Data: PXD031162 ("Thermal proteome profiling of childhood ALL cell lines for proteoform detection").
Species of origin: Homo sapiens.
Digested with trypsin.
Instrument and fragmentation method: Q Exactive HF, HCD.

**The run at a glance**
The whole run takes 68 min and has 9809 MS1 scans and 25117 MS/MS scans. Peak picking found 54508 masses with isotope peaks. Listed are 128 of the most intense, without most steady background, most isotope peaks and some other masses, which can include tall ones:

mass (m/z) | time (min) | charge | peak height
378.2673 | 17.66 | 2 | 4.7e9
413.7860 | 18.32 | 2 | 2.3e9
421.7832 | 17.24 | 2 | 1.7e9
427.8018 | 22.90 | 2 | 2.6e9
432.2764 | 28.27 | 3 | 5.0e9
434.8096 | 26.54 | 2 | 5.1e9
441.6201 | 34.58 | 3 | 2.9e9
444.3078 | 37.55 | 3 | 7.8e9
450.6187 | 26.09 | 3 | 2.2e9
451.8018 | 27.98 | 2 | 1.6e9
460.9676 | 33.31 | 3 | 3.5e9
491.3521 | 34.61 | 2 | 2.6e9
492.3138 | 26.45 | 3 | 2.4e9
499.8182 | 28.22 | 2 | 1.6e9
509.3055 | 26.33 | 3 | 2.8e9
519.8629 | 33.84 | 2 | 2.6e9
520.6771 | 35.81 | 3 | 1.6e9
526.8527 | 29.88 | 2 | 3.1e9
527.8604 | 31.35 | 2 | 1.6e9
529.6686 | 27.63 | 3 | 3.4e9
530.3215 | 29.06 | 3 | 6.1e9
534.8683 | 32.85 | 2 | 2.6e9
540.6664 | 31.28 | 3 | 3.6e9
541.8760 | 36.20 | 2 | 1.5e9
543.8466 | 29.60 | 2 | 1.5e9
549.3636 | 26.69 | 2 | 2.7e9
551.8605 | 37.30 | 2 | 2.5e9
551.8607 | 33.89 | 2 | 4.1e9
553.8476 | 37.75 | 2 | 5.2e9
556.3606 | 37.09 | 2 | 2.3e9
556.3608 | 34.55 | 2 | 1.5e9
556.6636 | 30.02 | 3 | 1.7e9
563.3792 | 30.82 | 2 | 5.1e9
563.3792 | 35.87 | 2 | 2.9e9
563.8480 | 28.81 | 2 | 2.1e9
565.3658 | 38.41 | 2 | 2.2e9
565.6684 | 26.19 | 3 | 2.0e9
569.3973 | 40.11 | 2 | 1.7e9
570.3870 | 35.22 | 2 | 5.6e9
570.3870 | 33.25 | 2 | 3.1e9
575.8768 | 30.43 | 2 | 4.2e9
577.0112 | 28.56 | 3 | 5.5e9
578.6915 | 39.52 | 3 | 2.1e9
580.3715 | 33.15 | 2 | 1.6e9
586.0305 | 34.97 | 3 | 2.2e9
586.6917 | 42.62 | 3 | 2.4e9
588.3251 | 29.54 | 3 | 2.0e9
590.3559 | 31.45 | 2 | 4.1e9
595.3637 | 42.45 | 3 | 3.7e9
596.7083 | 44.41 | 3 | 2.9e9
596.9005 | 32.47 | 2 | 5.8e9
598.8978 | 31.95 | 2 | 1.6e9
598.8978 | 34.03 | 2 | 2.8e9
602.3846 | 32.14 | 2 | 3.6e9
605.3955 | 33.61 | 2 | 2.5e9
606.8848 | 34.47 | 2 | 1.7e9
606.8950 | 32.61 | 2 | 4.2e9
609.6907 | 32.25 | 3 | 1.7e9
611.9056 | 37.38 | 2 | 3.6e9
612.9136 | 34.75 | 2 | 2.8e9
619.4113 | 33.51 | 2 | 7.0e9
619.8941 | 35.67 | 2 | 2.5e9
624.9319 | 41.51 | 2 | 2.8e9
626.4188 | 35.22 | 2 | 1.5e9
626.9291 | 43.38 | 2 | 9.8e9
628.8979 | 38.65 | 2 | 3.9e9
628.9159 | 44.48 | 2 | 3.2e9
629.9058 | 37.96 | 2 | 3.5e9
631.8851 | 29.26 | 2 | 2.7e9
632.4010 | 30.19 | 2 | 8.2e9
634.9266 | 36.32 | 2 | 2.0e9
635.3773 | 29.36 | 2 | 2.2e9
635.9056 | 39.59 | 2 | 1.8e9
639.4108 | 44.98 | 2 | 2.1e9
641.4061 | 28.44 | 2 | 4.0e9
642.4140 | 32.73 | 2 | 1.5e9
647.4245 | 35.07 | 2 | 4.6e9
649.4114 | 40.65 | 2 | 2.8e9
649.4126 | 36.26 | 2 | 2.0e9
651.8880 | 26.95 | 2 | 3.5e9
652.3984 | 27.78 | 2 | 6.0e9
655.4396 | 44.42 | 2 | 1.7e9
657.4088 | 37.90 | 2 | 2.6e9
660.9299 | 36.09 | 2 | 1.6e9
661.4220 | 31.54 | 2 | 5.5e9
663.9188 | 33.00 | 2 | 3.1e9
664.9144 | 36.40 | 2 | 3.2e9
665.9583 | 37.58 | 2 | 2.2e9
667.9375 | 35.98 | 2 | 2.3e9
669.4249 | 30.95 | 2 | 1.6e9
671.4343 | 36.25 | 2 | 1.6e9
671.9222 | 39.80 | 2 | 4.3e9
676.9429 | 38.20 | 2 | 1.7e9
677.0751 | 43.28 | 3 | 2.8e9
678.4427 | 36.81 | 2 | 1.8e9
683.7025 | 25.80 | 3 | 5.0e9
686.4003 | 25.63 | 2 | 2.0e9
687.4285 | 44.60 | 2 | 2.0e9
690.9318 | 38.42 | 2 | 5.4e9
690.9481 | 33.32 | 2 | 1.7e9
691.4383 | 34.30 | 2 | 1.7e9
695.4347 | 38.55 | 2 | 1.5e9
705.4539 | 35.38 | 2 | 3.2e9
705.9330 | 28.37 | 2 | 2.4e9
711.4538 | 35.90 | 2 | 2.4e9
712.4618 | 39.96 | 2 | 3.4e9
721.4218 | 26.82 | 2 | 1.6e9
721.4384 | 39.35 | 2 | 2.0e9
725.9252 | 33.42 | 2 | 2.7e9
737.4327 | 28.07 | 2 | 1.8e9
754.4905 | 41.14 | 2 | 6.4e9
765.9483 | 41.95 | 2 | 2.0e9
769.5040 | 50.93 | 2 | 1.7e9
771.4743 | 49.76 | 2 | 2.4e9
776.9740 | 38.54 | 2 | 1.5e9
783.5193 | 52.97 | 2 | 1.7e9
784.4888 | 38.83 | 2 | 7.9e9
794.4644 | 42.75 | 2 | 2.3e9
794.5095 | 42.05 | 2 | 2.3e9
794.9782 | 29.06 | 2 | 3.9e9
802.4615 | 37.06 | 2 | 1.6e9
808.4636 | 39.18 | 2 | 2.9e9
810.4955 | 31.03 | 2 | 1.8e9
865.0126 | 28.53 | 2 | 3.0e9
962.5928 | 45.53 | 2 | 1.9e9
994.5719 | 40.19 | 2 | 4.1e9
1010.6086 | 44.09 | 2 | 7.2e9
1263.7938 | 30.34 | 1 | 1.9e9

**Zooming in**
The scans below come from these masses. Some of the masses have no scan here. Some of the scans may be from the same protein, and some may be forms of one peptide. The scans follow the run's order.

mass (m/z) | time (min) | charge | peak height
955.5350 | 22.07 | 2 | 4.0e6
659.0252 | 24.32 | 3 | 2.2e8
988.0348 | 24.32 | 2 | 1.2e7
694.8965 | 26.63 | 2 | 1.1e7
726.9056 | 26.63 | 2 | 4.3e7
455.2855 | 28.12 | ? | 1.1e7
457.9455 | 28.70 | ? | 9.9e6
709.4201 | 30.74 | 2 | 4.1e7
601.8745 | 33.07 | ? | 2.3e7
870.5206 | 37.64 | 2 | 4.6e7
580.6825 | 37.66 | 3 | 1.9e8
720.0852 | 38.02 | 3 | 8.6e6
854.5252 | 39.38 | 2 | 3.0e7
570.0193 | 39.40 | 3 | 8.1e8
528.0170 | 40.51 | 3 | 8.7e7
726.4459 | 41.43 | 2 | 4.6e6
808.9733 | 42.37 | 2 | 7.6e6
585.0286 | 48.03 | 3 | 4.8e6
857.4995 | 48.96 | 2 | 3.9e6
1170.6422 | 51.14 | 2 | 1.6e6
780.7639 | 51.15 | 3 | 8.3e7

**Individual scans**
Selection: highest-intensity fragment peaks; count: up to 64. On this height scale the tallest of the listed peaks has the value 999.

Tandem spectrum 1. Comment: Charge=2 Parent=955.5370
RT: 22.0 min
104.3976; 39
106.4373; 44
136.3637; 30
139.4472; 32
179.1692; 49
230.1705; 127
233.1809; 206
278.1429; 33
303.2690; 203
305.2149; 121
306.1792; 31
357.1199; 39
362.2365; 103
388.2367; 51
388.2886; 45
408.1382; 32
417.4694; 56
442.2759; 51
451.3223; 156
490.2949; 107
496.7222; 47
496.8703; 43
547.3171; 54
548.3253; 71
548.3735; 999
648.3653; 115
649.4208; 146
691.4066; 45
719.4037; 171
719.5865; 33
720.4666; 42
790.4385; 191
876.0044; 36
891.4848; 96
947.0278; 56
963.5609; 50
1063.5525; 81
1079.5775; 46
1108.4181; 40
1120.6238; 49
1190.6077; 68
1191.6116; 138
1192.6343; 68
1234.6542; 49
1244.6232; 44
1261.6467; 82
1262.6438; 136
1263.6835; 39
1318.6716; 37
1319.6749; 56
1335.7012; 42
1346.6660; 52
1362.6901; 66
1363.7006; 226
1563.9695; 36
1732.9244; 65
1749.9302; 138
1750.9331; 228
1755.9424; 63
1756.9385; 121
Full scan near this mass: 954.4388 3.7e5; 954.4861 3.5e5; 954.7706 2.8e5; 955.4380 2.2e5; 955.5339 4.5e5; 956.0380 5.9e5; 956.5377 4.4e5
Peptide candidates:
1) [+304.2071]-GQGTAATGNQATPK[+304.2071] (confidence 0.99)
Source protein: FK506-binding protein 15 (FKBP15, Q5T1M5)
Peaks accounted for: 451.3223 y1, 548.3735 y2, 649.4208 y3, 1120.6238 y8, 362.2365 b1, 490.2949 b2, 547.3171 b3, 648.3653 b4, 719.4037 b5, 790.4385 b6, 891.4848 b7, 1190.6077 b10, 1261.6467 b11, 1362.6901 b12, 1244.6232 b11-NH3, 691.4066 a5, 947.0278 prec-NH3^2, 305.2149 whole tag

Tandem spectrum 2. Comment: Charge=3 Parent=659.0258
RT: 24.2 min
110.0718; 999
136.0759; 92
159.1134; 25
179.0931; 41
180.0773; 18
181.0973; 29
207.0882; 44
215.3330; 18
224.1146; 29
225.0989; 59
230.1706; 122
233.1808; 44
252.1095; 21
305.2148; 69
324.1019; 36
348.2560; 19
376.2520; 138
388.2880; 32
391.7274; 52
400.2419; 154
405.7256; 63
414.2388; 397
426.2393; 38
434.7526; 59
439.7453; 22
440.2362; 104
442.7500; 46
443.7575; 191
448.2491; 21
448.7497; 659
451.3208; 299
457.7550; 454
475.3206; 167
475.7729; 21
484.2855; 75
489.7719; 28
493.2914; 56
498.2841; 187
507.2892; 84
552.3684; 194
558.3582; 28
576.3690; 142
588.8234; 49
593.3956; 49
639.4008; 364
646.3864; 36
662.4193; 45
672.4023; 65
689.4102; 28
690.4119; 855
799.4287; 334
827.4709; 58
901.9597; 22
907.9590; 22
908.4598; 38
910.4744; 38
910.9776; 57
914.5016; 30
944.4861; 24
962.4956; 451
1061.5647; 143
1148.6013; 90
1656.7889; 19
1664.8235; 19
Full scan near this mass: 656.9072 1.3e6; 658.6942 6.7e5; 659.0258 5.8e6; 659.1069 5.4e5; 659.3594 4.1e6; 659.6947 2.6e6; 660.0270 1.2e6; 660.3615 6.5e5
Peptide candidates:
1) [+304.2071]-AVTNHSVYC[+57.0215]STK[+304.2071] (confidence 0.99)
Source protein: L-xylulose reductase (DCXR, Q7Z4W1)
Peaks accounted for: 451.3208 y1, 552.3684 y2, 639.4008 y3, 799.4287 y4, 962.4956 y5, 1061.5647 y6, 1148.6013 y7, 376.2520 b1, 475.3206 b2, 576.3690 b3, 690.4119 b4, 827.4709 b5, 414.2388 b5^2, 914.5016 b6, 457.7550 b6^2, 507.2892 b7^2, 588.8234 b8^2, 944.4861 y5-H2O, 558.3582 b3-H2O, 672.4023 b4-H2O, 405.7256 b5-NH3^2, 448.7497 b6-H2O^2, 498.2841 b7-H2O^2, 348.2560 a1, 662.4193 a4, 207.0882 internal HS-H2O, 224.1146 internal NH-CO, 225.0989 internal HS, 252.1095 internal NH, 324.1019 internal YC[+57.0215], 110.0718 immonium H, 136.0759 immonium Y, 305.2148 whole tag

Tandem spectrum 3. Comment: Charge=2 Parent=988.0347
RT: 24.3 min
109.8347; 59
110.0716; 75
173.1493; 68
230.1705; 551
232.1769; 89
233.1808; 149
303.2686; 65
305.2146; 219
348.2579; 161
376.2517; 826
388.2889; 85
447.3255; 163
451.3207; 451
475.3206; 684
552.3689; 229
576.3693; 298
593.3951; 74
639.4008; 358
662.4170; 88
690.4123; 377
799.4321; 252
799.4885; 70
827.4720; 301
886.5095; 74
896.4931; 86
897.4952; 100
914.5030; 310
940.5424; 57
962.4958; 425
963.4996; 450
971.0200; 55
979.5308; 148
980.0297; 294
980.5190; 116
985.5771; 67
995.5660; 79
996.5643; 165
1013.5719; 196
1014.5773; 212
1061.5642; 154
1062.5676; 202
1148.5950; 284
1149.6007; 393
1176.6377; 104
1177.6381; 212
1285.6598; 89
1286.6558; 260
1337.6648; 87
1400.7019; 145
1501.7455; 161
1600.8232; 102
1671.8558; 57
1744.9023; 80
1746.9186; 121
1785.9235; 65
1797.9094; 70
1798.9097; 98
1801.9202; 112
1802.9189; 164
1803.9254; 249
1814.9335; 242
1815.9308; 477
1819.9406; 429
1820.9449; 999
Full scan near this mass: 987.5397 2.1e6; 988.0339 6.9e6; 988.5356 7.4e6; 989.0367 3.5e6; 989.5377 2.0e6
Same neutral mass as scan 2, at another charge and at about the same time. Shared peaks include that scan's b6, y1, y2, y3, y4, y5, y6 and y7.
Peptide candidates:
1) [+304.2071]-AVTNHSVYC[+57.0215]STK[+304.2071] (confidence 0.99)
Source protein: L-xylulose reductase (DCXR, Q7Z4W1)
Peaks accounted for: 451.3207 y1, 552.3689 y2, 639.4008 y3, 799.4321 y4, 962.4958 y5, 1061.5642 y6, 1148.5950 y7, 1285.6598 y8, 376.2517 b1, 475.3206 b2, 576.3693 b3, 690.4123 b4, 827.4720 b5, 914.5030 b6, 1013.5719 b7, 1176.6377 b8, 896.4931 b6-H2O, 995.5660 b7-H2O, 348.2579 a1, 447.3255 a2, 662.4170 a4, 886.5095 a6, 985.5771 a7, 110.0716 immonium H, 305.2146 whole tag, 963.4996 y5 isotope, 1014.5773 b7 isotope, 1062.5676 y6 isotope, 1149.6007 y7 isotope

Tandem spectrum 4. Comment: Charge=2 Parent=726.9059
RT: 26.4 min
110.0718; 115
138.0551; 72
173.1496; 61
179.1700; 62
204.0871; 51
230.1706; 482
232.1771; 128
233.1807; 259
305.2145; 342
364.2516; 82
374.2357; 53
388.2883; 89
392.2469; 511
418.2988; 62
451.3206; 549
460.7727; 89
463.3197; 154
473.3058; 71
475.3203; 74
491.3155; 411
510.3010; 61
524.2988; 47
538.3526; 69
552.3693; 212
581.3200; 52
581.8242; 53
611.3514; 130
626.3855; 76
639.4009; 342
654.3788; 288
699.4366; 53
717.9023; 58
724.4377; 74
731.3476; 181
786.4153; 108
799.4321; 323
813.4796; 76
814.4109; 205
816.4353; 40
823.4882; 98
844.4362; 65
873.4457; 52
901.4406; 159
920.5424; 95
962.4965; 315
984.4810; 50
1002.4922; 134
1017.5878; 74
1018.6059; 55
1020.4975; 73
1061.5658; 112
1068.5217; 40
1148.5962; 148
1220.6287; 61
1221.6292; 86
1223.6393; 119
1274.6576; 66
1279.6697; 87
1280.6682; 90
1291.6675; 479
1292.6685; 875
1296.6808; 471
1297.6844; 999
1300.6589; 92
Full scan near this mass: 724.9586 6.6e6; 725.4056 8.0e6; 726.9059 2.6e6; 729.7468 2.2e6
Relative to scan 3, this peptide measures about 522.26 Da lighter. Shared peaks include scan 3's y1, y2, y3, y4, y5 and y6. Shifted by that mass: scan 3's b6 to 392.2469 (b1 here), b7 to 491.3155 (b2 here), b8 to 654.3788 (b3 here).
Peptide candidates:
1) [+304.2071]-SVYC[+57.0215]STK[+304.2071] (confidence 0.99)
Source protein: L-xylulose reductase (DCXR, Q7Z4W1)
Peaks accounted for: 451.3206 y1, 552.3693 y2, 639.4009 y3, 799.4321 y4, 962.4965 y5, 1061.5658 y6, 392.2469 b1, 491.3155 b2, 654.3788 b3, 814.4109 b4, 901.4406 b5, 1002.4922 b6, 473.3058 b2-H2O, 984.4810 b6-H2O, 364.2516 a1, 463.3197 a2, 626.3855 a3, 786.4153 a4, 873.4457 a5, 717.9023 prec-H2O^2, 305.2145 whole tag

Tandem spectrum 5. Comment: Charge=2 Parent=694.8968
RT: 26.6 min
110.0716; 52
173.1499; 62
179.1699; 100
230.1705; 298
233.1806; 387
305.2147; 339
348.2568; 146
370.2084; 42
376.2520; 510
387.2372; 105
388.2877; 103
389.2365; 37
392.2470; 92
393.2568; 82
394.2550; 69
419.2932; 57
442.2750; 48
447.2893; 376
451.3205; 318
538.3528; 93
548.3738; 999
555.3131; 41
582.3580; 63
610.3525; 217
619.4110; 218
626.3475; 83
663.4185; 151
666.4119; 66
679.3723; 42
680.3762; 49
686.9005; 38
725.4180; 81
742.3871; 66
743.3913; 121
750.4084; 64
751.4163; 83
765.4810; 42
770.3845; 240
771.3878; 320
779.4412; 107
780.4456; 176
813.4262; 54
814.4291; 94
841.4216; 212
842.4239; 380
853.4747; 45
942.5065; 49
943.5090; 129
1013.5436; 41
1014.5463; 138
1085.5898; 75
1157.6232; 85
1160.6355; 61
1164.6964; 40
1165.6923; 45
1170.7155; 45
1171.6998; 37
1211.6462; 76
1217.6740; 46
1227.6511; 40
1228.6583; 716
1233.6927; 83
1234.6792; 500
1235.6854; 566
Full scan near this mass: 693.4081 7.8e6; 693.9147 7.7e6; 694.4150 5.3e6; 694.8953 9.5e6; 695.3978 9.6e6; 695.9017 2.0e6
Peptide candidates:
1) [+304.2071]-AAYC[+57.0215]APK[+304.2071] (confidence 0.99)
Source protein: Serine/threonine-protein kinase OSR1 (OXSR1, O95747)
Peaks accounted for: 451.3205 y1, 548.3738 y2, 619.4110 y3, 779.4412 y4, 942.5065 y5, 1013.5436 y6, 376.2520 b1, 447.2893 b2, 610.3525 b3, 770.3845 b4, 841.4216 b5, 348.2568 a1, 419.2932 a2, 582.3580 a3, 742.3871 a4, 813.4262 a5, 305.2147 whole tag

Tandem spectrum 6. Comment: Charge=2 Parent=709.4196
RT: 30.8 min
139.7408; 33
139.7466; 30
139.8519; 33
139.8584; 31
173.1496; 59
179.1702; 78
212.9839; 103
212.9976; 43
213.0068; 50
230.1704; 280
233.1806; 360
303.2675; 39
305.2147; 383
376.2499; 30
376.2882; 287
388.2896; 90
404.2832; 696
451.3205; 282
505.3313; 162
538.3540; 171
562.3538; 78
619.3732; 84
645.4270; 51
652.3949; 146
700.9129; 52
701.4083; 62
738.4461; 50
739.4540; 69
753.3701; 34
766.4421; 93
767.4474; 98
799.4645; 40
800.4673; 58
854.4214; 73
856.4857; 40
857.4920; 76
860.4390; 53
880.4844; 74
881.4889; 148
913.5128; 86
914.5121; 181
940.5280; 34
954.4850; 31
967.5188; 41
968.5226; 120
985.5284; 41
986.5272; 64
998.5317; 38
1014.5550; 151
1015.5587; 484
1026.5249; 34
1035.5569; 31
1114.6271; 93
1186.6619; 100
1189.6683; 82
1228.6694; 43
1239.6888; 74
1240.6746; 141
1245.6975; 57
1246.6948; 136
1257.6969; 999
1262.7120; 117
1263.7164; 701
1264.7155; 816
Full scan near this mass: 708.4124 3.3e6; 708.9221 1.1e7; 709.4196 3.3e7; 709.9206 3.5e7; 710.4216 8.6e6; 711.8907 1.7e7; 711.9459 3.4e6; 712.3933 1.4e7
Peptide candidates:
1) [+304.2071]-VTGGFNSK[+304.2071] (confidence 0.99)
Source protein: Pseudouridylate synthase 1 homolog (PUS1, Q9Y606)
Peaks accounted for: 451.3205 y1, 538.3540 y2, 652.3949 y3, 799.4645 y4, 856.4857 y5, 913.5128 y6, 1014.5550 y7, 404.2832 b1, 505.3313 b2, 562.3538 b3, 619.3732 b4, 766.4421 b5, 880.4844 b6, 967.5188 b7, 376.2882 a1, 738.4461 a5, 700.9129 prec-NH3^2, 305.2147 whole tag, 701.4083 prec-NH3^2 isotope

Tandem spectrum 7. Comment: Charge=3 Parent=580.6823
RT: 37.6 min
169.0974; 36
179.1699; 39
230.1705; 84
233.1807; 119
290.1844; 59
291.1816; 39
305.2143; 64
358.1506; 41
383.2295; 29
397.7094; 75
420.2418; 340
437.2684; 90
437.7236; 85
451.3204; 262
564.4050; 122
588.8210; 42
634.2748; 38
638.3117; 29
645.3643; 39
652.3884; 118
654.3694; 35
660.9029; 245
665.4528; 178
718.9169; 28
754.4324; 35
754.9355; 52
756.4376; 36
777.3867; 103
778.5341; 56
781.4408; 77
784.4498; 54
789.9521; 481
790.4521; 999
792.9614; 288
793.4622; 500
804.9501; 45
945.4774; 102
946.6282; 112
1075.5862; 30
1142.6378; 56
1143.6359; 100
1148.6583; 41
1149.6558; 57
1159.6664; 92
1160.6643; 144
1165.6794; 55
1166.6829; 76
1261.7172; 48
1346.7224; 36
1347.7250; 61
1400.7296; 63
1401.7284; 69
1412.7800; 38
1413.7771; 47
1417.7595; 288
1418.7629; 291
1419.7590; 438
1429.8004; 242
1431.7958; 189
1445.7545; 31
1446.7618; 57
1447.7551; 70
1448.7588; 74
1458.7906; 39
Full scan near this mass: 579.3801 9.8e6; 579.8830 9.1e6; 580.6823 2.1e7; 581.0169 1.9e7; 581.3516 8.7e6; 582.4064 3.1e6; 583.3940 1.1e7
Peptide candidates:
1) [+304.2071]-DW[+31.9898]RPAITIK[+304.2071] (confidence 0.90)
Source protein: SUMO-conjugating enzyme UBC9 (UBE2I, P63279)
Peaks accounted for: 451.3204 y1, 564.4050 y2, 665.4528 y3, 778.5341 y4, 946.6282 y6, 660.9029 y8^2, 420.2418 b1, 638.3117 b2, 397.7094 b3^2, 1075.5862 b6, 588.8210 b7^2, 645.3643 b8^2, 652.3884 y8-NH3^2, 777.3867 b3-NH3, 437.7236 b4-NH3^2, 945.4774 b5-NH3, 383.2295 internal PAIT, 305.2143 whole tag

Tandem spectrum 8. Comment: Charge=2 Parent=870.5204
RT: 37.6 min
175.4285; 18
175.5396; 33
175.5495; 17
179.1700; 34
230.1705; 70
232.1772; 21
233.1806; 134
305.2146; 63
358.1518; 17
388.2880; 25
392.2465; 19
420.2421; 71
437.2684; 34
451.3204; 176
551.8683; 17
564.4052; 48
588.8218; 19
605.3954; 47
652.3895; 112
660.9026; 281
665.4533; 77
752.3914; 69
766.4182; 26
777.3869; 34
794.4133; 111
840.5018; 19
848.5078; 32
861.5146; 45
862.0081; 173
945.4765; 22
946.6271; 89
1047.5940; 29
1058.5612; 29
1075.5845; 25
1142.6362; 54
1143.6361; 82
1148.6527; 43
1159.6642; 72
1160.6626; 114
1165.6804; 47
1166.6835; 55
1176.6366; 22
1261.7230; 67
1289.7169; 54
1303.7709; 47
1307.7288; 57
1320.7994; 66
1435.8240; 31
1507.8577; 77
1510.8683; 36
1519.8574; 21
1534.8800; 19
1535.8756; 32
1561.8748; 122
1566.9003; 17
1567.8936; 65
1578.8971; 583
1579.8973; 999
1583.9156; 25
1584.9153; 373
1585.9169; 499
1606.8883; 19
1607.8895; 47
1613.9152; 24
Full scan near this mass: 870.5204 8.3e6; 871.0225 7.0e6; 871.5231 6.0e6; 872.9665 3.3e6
The same neutral mass as scan 7, at another charge and at about the same time. Shared peaks include that scan's b1, b6, b7^2, y1, y2, y3, y6 and y8^2.
Peptide candidates:
1) [+304.2071]-DW[+31.9898]RPAITIK[+304.2071] (confidence 0.90)
Source protein: SUMO-conjugating enzyme UBC9 (UBE2I, P63279)
Peaks accounted for: 451.3204 y1, 564.4052 y2, 665.4533 y3, 946.6271 y6, 551.8683 y7^2, 1320.7994 y8, 660.9026 y8^2, 420.2421 b1, 794.4133 b3, 1075.5845 b6, 1176.6366 b7, 588.8218 b7^2, 1289.7169 b8, 1303.7709 y8-NH3, 652.3895 y8-NH3^2, 777.3869 b3-NH3, 945.4765 b5-NH3, 1058.5612 b6-NH3, 392.2465 a1, 766.4182 a3, 1047.5940 a6, 1261.7230 a8, 861.5146 prec-H2O^2, 862.0081 prec-NH3^2, 305.2146 whole tag

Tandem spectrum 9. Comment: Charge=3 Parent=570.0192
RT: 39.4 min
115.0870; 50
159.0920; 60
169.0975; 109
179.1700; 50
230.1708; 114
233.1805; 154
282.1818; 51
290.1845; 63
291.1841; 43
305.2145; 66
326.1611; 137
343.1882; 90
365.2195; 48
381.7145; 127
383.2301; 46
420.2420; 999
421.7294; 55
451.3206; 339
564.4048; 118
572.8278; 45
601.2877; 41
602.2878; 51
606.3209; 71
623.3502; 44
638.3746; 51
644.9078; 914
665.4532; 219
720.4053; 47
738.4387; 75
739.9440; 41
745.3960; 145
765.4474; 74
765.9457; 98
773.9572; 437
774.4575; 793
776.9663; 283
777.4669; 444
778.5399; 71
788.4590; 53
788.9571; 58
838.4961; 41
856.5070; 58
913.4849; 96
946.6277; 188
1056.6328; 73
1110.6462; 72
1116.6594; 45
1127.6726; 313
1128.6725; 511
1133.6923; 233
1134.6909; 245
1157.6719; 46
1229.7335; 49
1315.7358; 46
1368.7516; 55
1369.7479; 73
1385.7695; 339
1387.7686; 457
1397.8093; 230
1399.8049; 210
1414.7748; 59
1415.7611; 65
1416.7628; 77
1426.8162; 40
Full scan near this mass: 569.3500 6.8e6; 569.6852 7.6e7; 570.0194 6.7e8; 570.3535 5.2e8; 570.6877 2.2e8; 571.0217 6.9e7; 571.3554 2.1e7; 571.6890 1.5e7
Relative to scan 7, this peptide measures about 31.99 Da lighter. Shared peaks include that scan's b1, y1, y2, y3, y4 and y6. Moved by the same mass, divided by the ion's charge: scan 7's b2 to 606.3209, b3^2 to 381.7145, b7^2 to 572.8278, y8^2 to 644.9078.
Peptide candidates:
1) [+304.2071]-DWRPAITIK[+304.2071] (confidence 0.99)
Source protein: SUMO-conjugating enzyme UBC9 (UBE2I, P63279)
Peaks accounted for: 451.3206 y1, 564.4048 y2, 665.4532 y3, 778.5399 y4, 946.6277 y6, 644.9078 y8^2, 420.2420 b1, 606.3209 b2, 381.7145 b3^2, 572.8278 b7^2, 745.3960 b3-NH3, 421.7294 b4-NH3^2, 913.4849 b5-NH3, 282.1818 internal PAI, 383.2301 internal PAIT, 159.0920 immonium W, 305.2145 whole tag

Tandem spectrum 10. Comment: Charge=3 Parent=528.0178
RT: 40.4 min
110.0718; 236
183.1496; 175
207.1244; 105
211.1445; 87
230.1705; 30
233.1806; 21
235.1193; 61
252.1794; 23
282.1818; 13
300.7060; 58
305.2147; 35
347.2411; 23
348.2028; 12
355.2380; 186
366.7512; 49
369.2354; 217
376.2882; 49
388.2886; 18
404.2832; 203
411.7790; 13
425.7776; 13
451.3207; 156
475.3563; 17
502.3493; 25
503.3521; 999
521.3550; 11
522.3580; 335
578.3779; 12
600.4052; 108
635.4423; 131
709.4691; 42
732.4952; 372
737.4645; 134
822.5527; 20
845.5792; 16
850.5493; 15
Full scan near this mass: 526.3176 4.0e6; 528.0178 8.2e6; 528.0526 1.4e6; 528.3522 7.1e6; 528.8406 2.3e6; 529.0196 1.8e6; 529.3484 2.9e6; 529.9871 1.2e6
Peptide candidates:
1) [+304.2071]-VVPHLPLAK[+304.2071] (confidence 0.99)
Source protein: Zinc finger ZZ-type and EF-hand domain-containing protein 1 (ZZEF1, O43149)
Peaks accounted for: 451.3207 y1, 522.3580 y2, 635.4423 y3, 732.4952 y4, 366.7512 y4^2, 845.5792 y5, 404.2832 b1, 503.3521 b2, 600.4052 b3, 737.4645 b4, 369.2354 b4^2, 850.5493 b5, 425.7776 b5^2, 376.2882 a1, 475.3563 a2, 709.4691 a4, 822.5527 a5, 183.1496 internal LP-CO, 207.1244 internal PH-CO, 211.1445 internal LP, 235.1193 internal PH, 282.1818 internal PLA, 348.2028 internal PHL, 110.0718 immonium H, 305.2147 whole tag

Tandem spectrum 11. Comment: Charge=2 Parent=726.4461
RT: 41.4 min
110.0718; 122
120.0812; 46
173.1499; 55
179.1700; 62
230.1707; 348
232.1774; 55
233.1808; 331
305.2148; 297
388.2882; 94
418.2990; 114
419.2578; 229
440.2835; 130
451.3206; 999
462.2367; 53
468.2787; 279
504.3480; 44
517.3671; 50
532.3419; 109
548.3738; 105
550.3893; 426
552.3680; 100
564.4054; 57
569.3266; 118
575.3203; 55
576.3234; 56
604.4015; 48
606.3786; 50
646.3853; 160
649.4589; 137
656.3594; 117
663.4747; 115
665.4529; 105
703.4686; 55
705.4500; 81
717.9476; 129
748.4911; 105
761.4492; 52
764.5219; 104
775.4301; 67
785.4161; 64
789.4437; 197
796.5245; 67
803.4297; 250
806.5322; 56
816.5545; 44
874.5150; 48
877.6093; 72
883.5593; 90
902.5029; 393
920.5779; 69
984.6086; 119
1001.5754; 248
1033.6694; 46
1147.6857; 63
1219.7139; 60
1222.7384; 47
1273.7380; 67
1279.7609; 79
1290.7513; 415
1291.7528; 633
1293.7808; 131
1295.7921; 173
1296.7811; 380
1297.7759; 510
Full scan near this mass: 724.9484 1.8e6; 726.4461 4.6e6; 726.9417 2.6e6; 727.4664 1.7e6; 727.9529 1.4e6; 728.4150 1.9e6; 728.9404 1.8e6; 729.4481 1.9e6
Peptide candidates:
1) [+304.2071]-YTSFVVK[+304.2071] (confidence 0.99)
Source protein: Serine/threonine-protein kinase OSR1 (OXSR1, O95747) (or a close relative)
Peaks accounted for: 451.3206 y1, 550.3893 y2, 649.4589 y3, 796.5245 y4, 883.5593 y5, 984.6086 y6, 468.2787 b1, 569.3266 b2, 656.3594 b3, 803.4297 b4, 902.5029 b5, 785.4161 b4-H2O, 440.2835 a1, 775.4301 a4, 120.0812 immonium F, 305.2148 whole tag

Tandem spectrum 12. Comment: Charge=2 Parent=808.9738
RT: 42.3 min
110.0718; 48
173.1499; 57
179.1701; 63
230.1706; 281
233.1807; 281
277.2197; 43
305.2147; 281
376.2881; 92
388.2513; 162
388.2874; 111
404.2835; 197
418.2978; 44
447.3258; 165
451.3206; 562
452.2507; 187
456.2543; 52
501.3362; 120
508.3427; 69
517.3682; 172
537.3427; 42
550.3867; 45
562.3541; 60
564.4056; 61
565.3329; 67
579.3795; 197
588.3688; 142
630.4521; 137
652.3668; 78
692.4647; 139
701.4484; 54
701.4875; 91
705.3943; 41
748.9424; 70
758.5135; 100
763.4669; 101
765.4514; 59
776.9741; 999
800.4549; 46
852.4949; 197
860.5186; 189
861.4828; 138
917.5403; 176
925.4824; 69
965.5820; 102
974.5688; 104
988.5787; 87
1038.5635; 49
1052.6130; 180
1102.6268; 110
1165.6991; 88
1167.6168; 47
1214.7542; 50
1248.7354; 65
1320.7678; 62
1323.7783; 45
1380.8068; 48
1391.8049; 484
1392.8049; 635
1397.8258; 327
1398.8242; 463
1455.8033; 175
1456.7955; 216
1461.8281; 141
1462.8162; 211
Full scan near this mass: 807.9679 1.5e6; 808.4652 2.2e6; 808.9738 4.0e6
Peptide candidates:
1) [+304.2071]-M[+15.9949]ISLC[+57.0215]LQK[+304.2071] (confidence 0.99)
Source protein: Serine/threonine-protein kinase OSR1 (OXSR1, O95747)
Peaks accounted for: 451.3206 y1, 579.3795 y2, 692.4647 y3, 852.4949 y4, 965.5820 y5, 1052.6130 y6, 1165.6991 y7, 452.2507 b1, 565.3329 b2, 652.3668 b3, 765.4514 b4, 925.4824 b5, 1038.5635 b6, 562.3541 y2-NH3, 501.3362 b2-CH4SO, 588.3688 b3-CH4SO, 701.4484 b4-CH4SO, 861.4828 b5-CH4SO, 974.5688 b6-CH4SO, 1102.6268 b7-CH4SO, 537.3427 a2, 776.9741 prec-CH4SO^2, 800.4549 prec-NH3^2, 305.2147 whole tag

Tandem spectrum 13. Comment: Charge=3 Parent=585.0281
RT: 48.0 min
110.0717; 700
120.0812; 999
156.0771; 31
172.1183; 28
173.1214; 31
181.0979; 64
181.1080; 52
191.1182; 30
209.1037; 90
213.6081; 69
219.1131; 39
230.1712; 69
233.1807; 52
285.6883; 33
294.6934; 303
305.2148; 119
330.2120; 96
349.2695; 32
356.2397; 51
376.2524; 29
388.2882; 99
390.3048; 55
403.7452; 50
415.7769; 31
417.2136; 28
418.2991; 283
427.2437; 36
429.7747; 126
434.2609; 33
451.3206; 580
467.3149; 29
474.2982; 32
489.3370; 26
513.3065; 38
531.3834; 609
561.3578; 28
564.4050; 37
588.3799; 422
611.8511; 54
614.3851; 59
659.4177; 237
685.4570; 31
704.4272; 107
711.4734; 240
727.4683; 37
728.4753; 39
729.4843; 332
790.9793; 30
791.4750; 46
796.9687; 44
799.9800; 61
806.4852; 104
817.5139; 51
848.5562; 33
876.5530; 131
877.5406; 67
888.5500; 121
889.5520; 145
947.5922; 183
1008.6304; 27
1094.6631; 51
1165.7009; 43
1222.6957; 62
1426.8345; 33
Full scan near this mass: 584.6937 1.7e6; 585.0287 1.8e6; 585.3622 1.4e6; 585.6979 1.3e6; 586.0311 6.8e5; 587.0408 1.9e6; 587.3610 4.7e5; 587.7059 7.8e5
Peptide candidates:
1) [+304.2071]-LLPTFAFAHK[+304.2071] (confidence 0.99)
Source protein: Pseudouridylate synthase 1 homolog (PUS1, Q9Y606)
Peaks accounted for: 451.3206 y1, 588.3799 y2, 294.6934 y2^2, 659.4177 y3, 330.2120 y3^2, 806.4852 y4, 403.7452 y4^2, 1222.6957 y8, 611.8511 y8^2, 418.2991 b1, 531.3834 b2, 729.4843 b4, 876.5530 b5, 947.5922 b6, 1094.6631 b7, 1165.7009 b8, 711.4734 b4-H2O, 390.3048 a1, 848.5562 a5, 181.1080 internal AH-CO, 191.1182 internal FA-CO, 209.1037 internal AH, 219.1131 internal FA, 417.2136 internal PTFA, 110.0717 immonium H, 120.0812 immonium F, 305.2148 whole tag

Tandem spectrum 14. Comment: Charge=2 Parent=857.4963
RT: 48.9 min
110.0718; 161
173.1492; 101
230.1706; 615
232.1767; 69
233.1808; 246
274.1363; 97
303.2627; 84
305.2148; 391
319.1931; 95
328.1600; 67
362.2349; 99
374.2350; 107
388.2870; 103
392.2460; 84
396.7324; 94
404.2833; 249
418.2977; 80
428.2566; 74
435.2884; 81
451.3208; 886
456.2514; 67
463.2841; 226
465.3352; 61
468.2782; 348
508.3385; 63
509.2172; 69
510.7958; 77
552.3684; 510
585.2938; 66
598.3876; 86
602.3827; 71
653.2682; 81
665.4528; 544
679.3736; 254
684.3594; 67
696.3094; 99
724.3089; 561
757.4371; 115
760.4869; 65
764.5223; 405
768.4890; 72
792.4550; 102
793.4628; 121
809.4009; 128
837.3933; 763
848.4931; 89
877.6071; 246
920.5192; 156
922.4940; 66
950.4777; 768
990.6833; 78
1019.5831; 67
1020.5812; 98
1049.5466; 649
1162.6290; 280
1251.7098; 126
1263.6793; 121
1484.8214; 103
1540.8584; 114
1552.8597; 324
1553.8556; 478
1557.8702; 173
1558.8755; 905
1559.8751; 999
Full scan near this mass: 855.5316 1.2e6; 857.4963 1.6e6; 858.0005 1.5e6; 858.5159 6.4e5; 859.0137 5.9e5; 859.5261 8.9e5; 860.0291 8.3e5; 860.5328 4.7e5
Peptide candidates:
1) [+304.2071]-GTPWE[+14.0157]GGLFK[+304.2071] (confidence 0.35)
Source protein: SUMO-conjugating enzyme UBC9 (UBE2I, P63279), if the peptide is right
Peaks accounted for: 451.3208 y1, 598.3876 y2, 768.4890 y4, 1251.7098 y8, 362.2349 b1, 463.2841 b2, 1263.6793 b9, 435.2884 a2, 848.4931 prec-H2O^2, 305.2148 whole tag

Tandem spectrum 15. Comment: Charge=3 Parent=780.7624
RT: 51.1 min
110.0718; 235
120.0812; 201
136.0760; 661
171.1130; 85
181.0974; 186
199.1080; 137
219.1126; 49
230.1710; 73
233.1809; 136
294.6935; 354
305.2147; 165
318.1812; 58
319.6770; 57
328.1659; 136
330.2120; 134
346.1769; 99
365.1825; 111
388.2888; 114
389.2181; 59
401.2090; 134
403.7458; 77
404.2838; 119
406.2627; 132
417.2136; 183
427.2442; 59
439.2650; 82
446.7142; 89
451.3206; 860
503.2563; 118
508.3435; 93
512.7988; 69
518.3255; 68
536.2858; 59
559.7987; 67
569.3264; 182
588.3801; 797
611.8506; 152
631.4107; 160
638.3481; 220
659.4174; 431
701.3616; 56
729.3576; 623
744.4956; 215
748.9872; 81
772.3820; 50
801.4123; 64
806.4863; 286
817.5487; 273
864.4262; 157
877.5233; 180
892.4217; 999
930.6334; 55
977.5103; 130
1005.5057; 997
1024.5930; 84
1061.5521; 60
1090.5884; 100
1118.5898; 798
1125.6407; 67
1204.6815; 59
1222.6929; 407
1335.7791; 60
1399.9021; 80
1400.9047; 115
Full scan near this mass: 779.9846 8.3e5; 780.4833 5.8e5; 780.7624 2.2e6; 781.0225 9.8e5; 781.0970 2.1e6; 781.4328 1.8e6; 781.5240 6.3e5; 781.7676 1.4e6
Against scan 13, the neutral mass is about 587.20 Da heavier. Recurring here: scan 13's y2, y2^2, y3, y3^2, y4, y4^2, y8 and y8^2. Shifted by that mass: that scan's b1 to 1005.5057 (b5 here), b2 to 1118.5898 (b6 here).
Peptide candidates:
1) [+304.2071]-TYC[+57.0215]YLLPTFAFAHK[+304.2071] (confidence 0.99)
Source protein: Pseudouridylate synthase 1 homolog (PUS1, Q9Y606)
Peaks accounted for: 451.3206 y1, 588.3801 y2, 294.6935 y2^2, 659.4174 y3, 330.2120 y3^2, 806.4863 y4, 403.7458 y4^2, 877.5233 y5, 439.2650 y5^2, 1024.5930 y6, 512.7988 y6^2, 1125.6407 y7, 1222.6929 y8, 611.8506 y8^2, 1335.7791 y9, 406.2627 b1, 569.3264 b2, 729.3576 b3, 892.4217 b4, 1005.5057 b5, 1118.5898 b6, 1204.6815 y8-H2O, 701.3616 a3, 864.4262 a4, 977.5103 a5, 1090.5884 a6, 171.1130 internal PT-CO, 181.0974 internal PT-H2O, 199.1080 internal PT, 219.1126 internal FA, 328.1659 internal PTF-H2O, 346.1769 internal PTF, 417.2136 internal PTFA, 110.0718 immonium H, 120.0812 immonium F, 136.0760 immonium Y, 305.2147 whole tag
Likely also present: [+304.2071]-VNIIPVIGK[+304.2071] [z=2] - 508.3435 y2, 518.3255 b2, 631.4107 b3, 744.4956 b4, 817.5487 y5, 930.6334 y6

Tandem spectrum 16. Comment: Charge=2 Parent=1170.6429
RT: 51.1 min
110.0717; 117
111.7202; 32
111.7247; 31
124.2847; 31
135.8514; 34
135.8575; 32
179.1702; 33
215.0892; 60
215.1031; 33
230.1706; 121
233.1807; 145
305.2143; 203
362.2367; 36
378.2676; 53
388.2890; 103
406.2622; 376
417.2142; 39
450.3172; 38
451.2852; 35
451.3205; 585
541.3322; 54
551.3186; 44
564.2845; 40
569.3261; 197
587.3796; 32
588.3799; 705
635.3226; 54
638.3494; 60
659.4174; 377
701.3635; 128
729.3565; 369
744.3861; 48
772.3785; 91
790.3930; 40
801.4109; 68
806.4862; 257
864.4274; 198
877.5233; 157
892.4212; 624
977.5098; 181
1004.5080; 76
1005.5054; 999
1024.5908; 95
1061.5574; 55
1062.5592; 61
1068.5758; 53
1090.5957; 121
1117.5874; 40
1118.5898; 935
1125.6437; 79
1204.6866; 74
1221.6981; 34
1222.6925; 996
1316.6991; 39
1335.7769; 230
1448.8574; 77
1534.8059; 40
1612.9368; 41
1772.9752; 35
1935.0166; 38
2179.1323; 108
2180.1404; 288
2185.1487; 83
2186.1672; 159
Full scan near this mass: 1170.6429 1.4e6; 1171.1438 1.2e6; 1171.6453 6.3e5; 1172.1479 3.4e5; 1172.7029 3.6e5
Same neutral mass as scan 15, at another charge and at about the same time. Shared peaks include that scan's y2, y3, y4, y5, y6, y7, y8 and y9.
Peptide candidates:
1) [+304.2071]-TYC[+57.0215]YLLPTFAFAHK[+304.2071] (confidence 0.99)
Source protein: Pseudouridylate synthase 1 homolog (PUS1, Q9Y606)
Peaks accounted for: 451.3205 y1, 588.3799 y2, 659.4174 y3, 806.4862 y4, 877.5233 y5, 1024.5908 y6, 1125.6437 y7, 1222.6925 y8, 1335.7769 y9, 1448.8574 y10, 1935.0166 y13, 406.2622 b1, 569.3261 b2, 729.3565 b3, 892.4212 b4, 1005.5054 b5, 1118.5898 b6, 1316.6991 b8, 1534.8059 b10, 1204.6866 y8-H2O, 551.3186 b2-H2O, 378.2676 a1, 541.3322 a2, 701.3635 a3, 864.4274 a4, 977.5098 a5, 1090.5957 a6, 417.2142 internal PTFA, 564.2845 internal PTFAF, 635.3226 internal PTFAFA, 110.0717 immonium H, 305.2143 whole tag

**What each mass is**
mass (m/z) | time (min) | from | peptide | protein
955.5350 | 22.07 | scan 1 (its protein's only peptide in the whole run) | [+304.2071]-GQGTAATGNQATPK[+304.2071] | FKBP15 (rests on one peptide)
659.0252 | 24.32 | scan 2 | [+304.2071]-AVTNHSVYC[+57.0215]STK[+304.2071] | DCXR
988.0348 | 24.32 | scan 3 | [+304.2071]-AVTNHSVYC[+57.0215]STK[+304.2071] | DCXR
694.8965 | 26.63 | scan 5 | [+304.2071]-AAYC[+57.0215]APK[+304.2071] | OXSR1
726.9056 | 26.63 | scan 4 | [+304.2071]-SVYC[+57.0215]STK[+304.2071] | DCXR
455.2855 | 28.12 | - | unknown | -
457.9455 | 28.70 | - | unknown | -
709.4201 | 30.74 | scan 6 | [+304.2071]-VTGGFNSK[+304.2071] | PUS1
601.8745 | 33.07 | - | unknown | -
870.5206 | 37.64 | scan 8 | [+304.2071]-DW[+31.9898]RPAITIK[+304.2071] | UBE2I
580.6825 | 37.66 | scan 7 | [+304.2071]-DW[+31.9898]RPAITIK[+304.2071] | UBE2I
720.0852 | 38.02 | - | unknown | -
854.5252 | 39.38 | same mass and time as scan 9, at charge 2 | [+304.2071]-DWRPAITIK[+304.2071] | UBE2I
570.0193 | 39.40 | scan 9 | [+304.2071]-DWRPAITIK[+304.2071] | UBE2I
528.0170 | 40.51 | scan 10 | [+304.2071]-VVPHLPLAK[+304.2071] | ZZEF1
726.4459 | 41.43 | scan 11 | [+304.2071]-YTSFVVK[+304.2071] | OXSR1 (or a close relative)
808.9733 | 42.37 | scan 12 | [+304.2071]-M[+15.9949]ISLC[+57.0215]LQK[+304.2071] | OXSR1
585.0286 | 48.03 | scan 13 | [+304.2071]-LLPTFAFAHK[+304.2071] | PUS1
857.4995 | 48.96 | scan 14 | [+304.2071]-GTPWE[+14.0157]GGLFK[+304.2071] (only a guess) | UBE2I, if the peptide is right
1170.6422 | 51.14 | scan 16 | [+304.2071]-TYC[+57.0215]YLLPTFAFAHK[+304.2071] | PUS1
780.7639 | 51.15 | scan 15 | [+304.2071]-TYC[+57.0215]YLLPTFAFAHK[+304.2071] | PUS1

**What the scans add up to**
- Scans 2, 3 and 4: 2 peptides of L-xylulose reductase (DCXR, Q7Z4W1). These scans cover residues 142-153 of its 244 residues.
- Scans 5, 11 and 12: 3 peptides of Serine/threonine-protein kinase OSR1 (OXSR1, O95747). These scans cover residues 33-39, 79-85 and 267-274 of its 527 residues. 1 of the peptides could also come from a close relative.
- Scans 6, 13, 15 and 16: 3 peptides of Pseudouridylate synthase 1 homolog (PUS1, Q9Y606). These scans cover residues 186-193 and 200-213 of its 427 residues.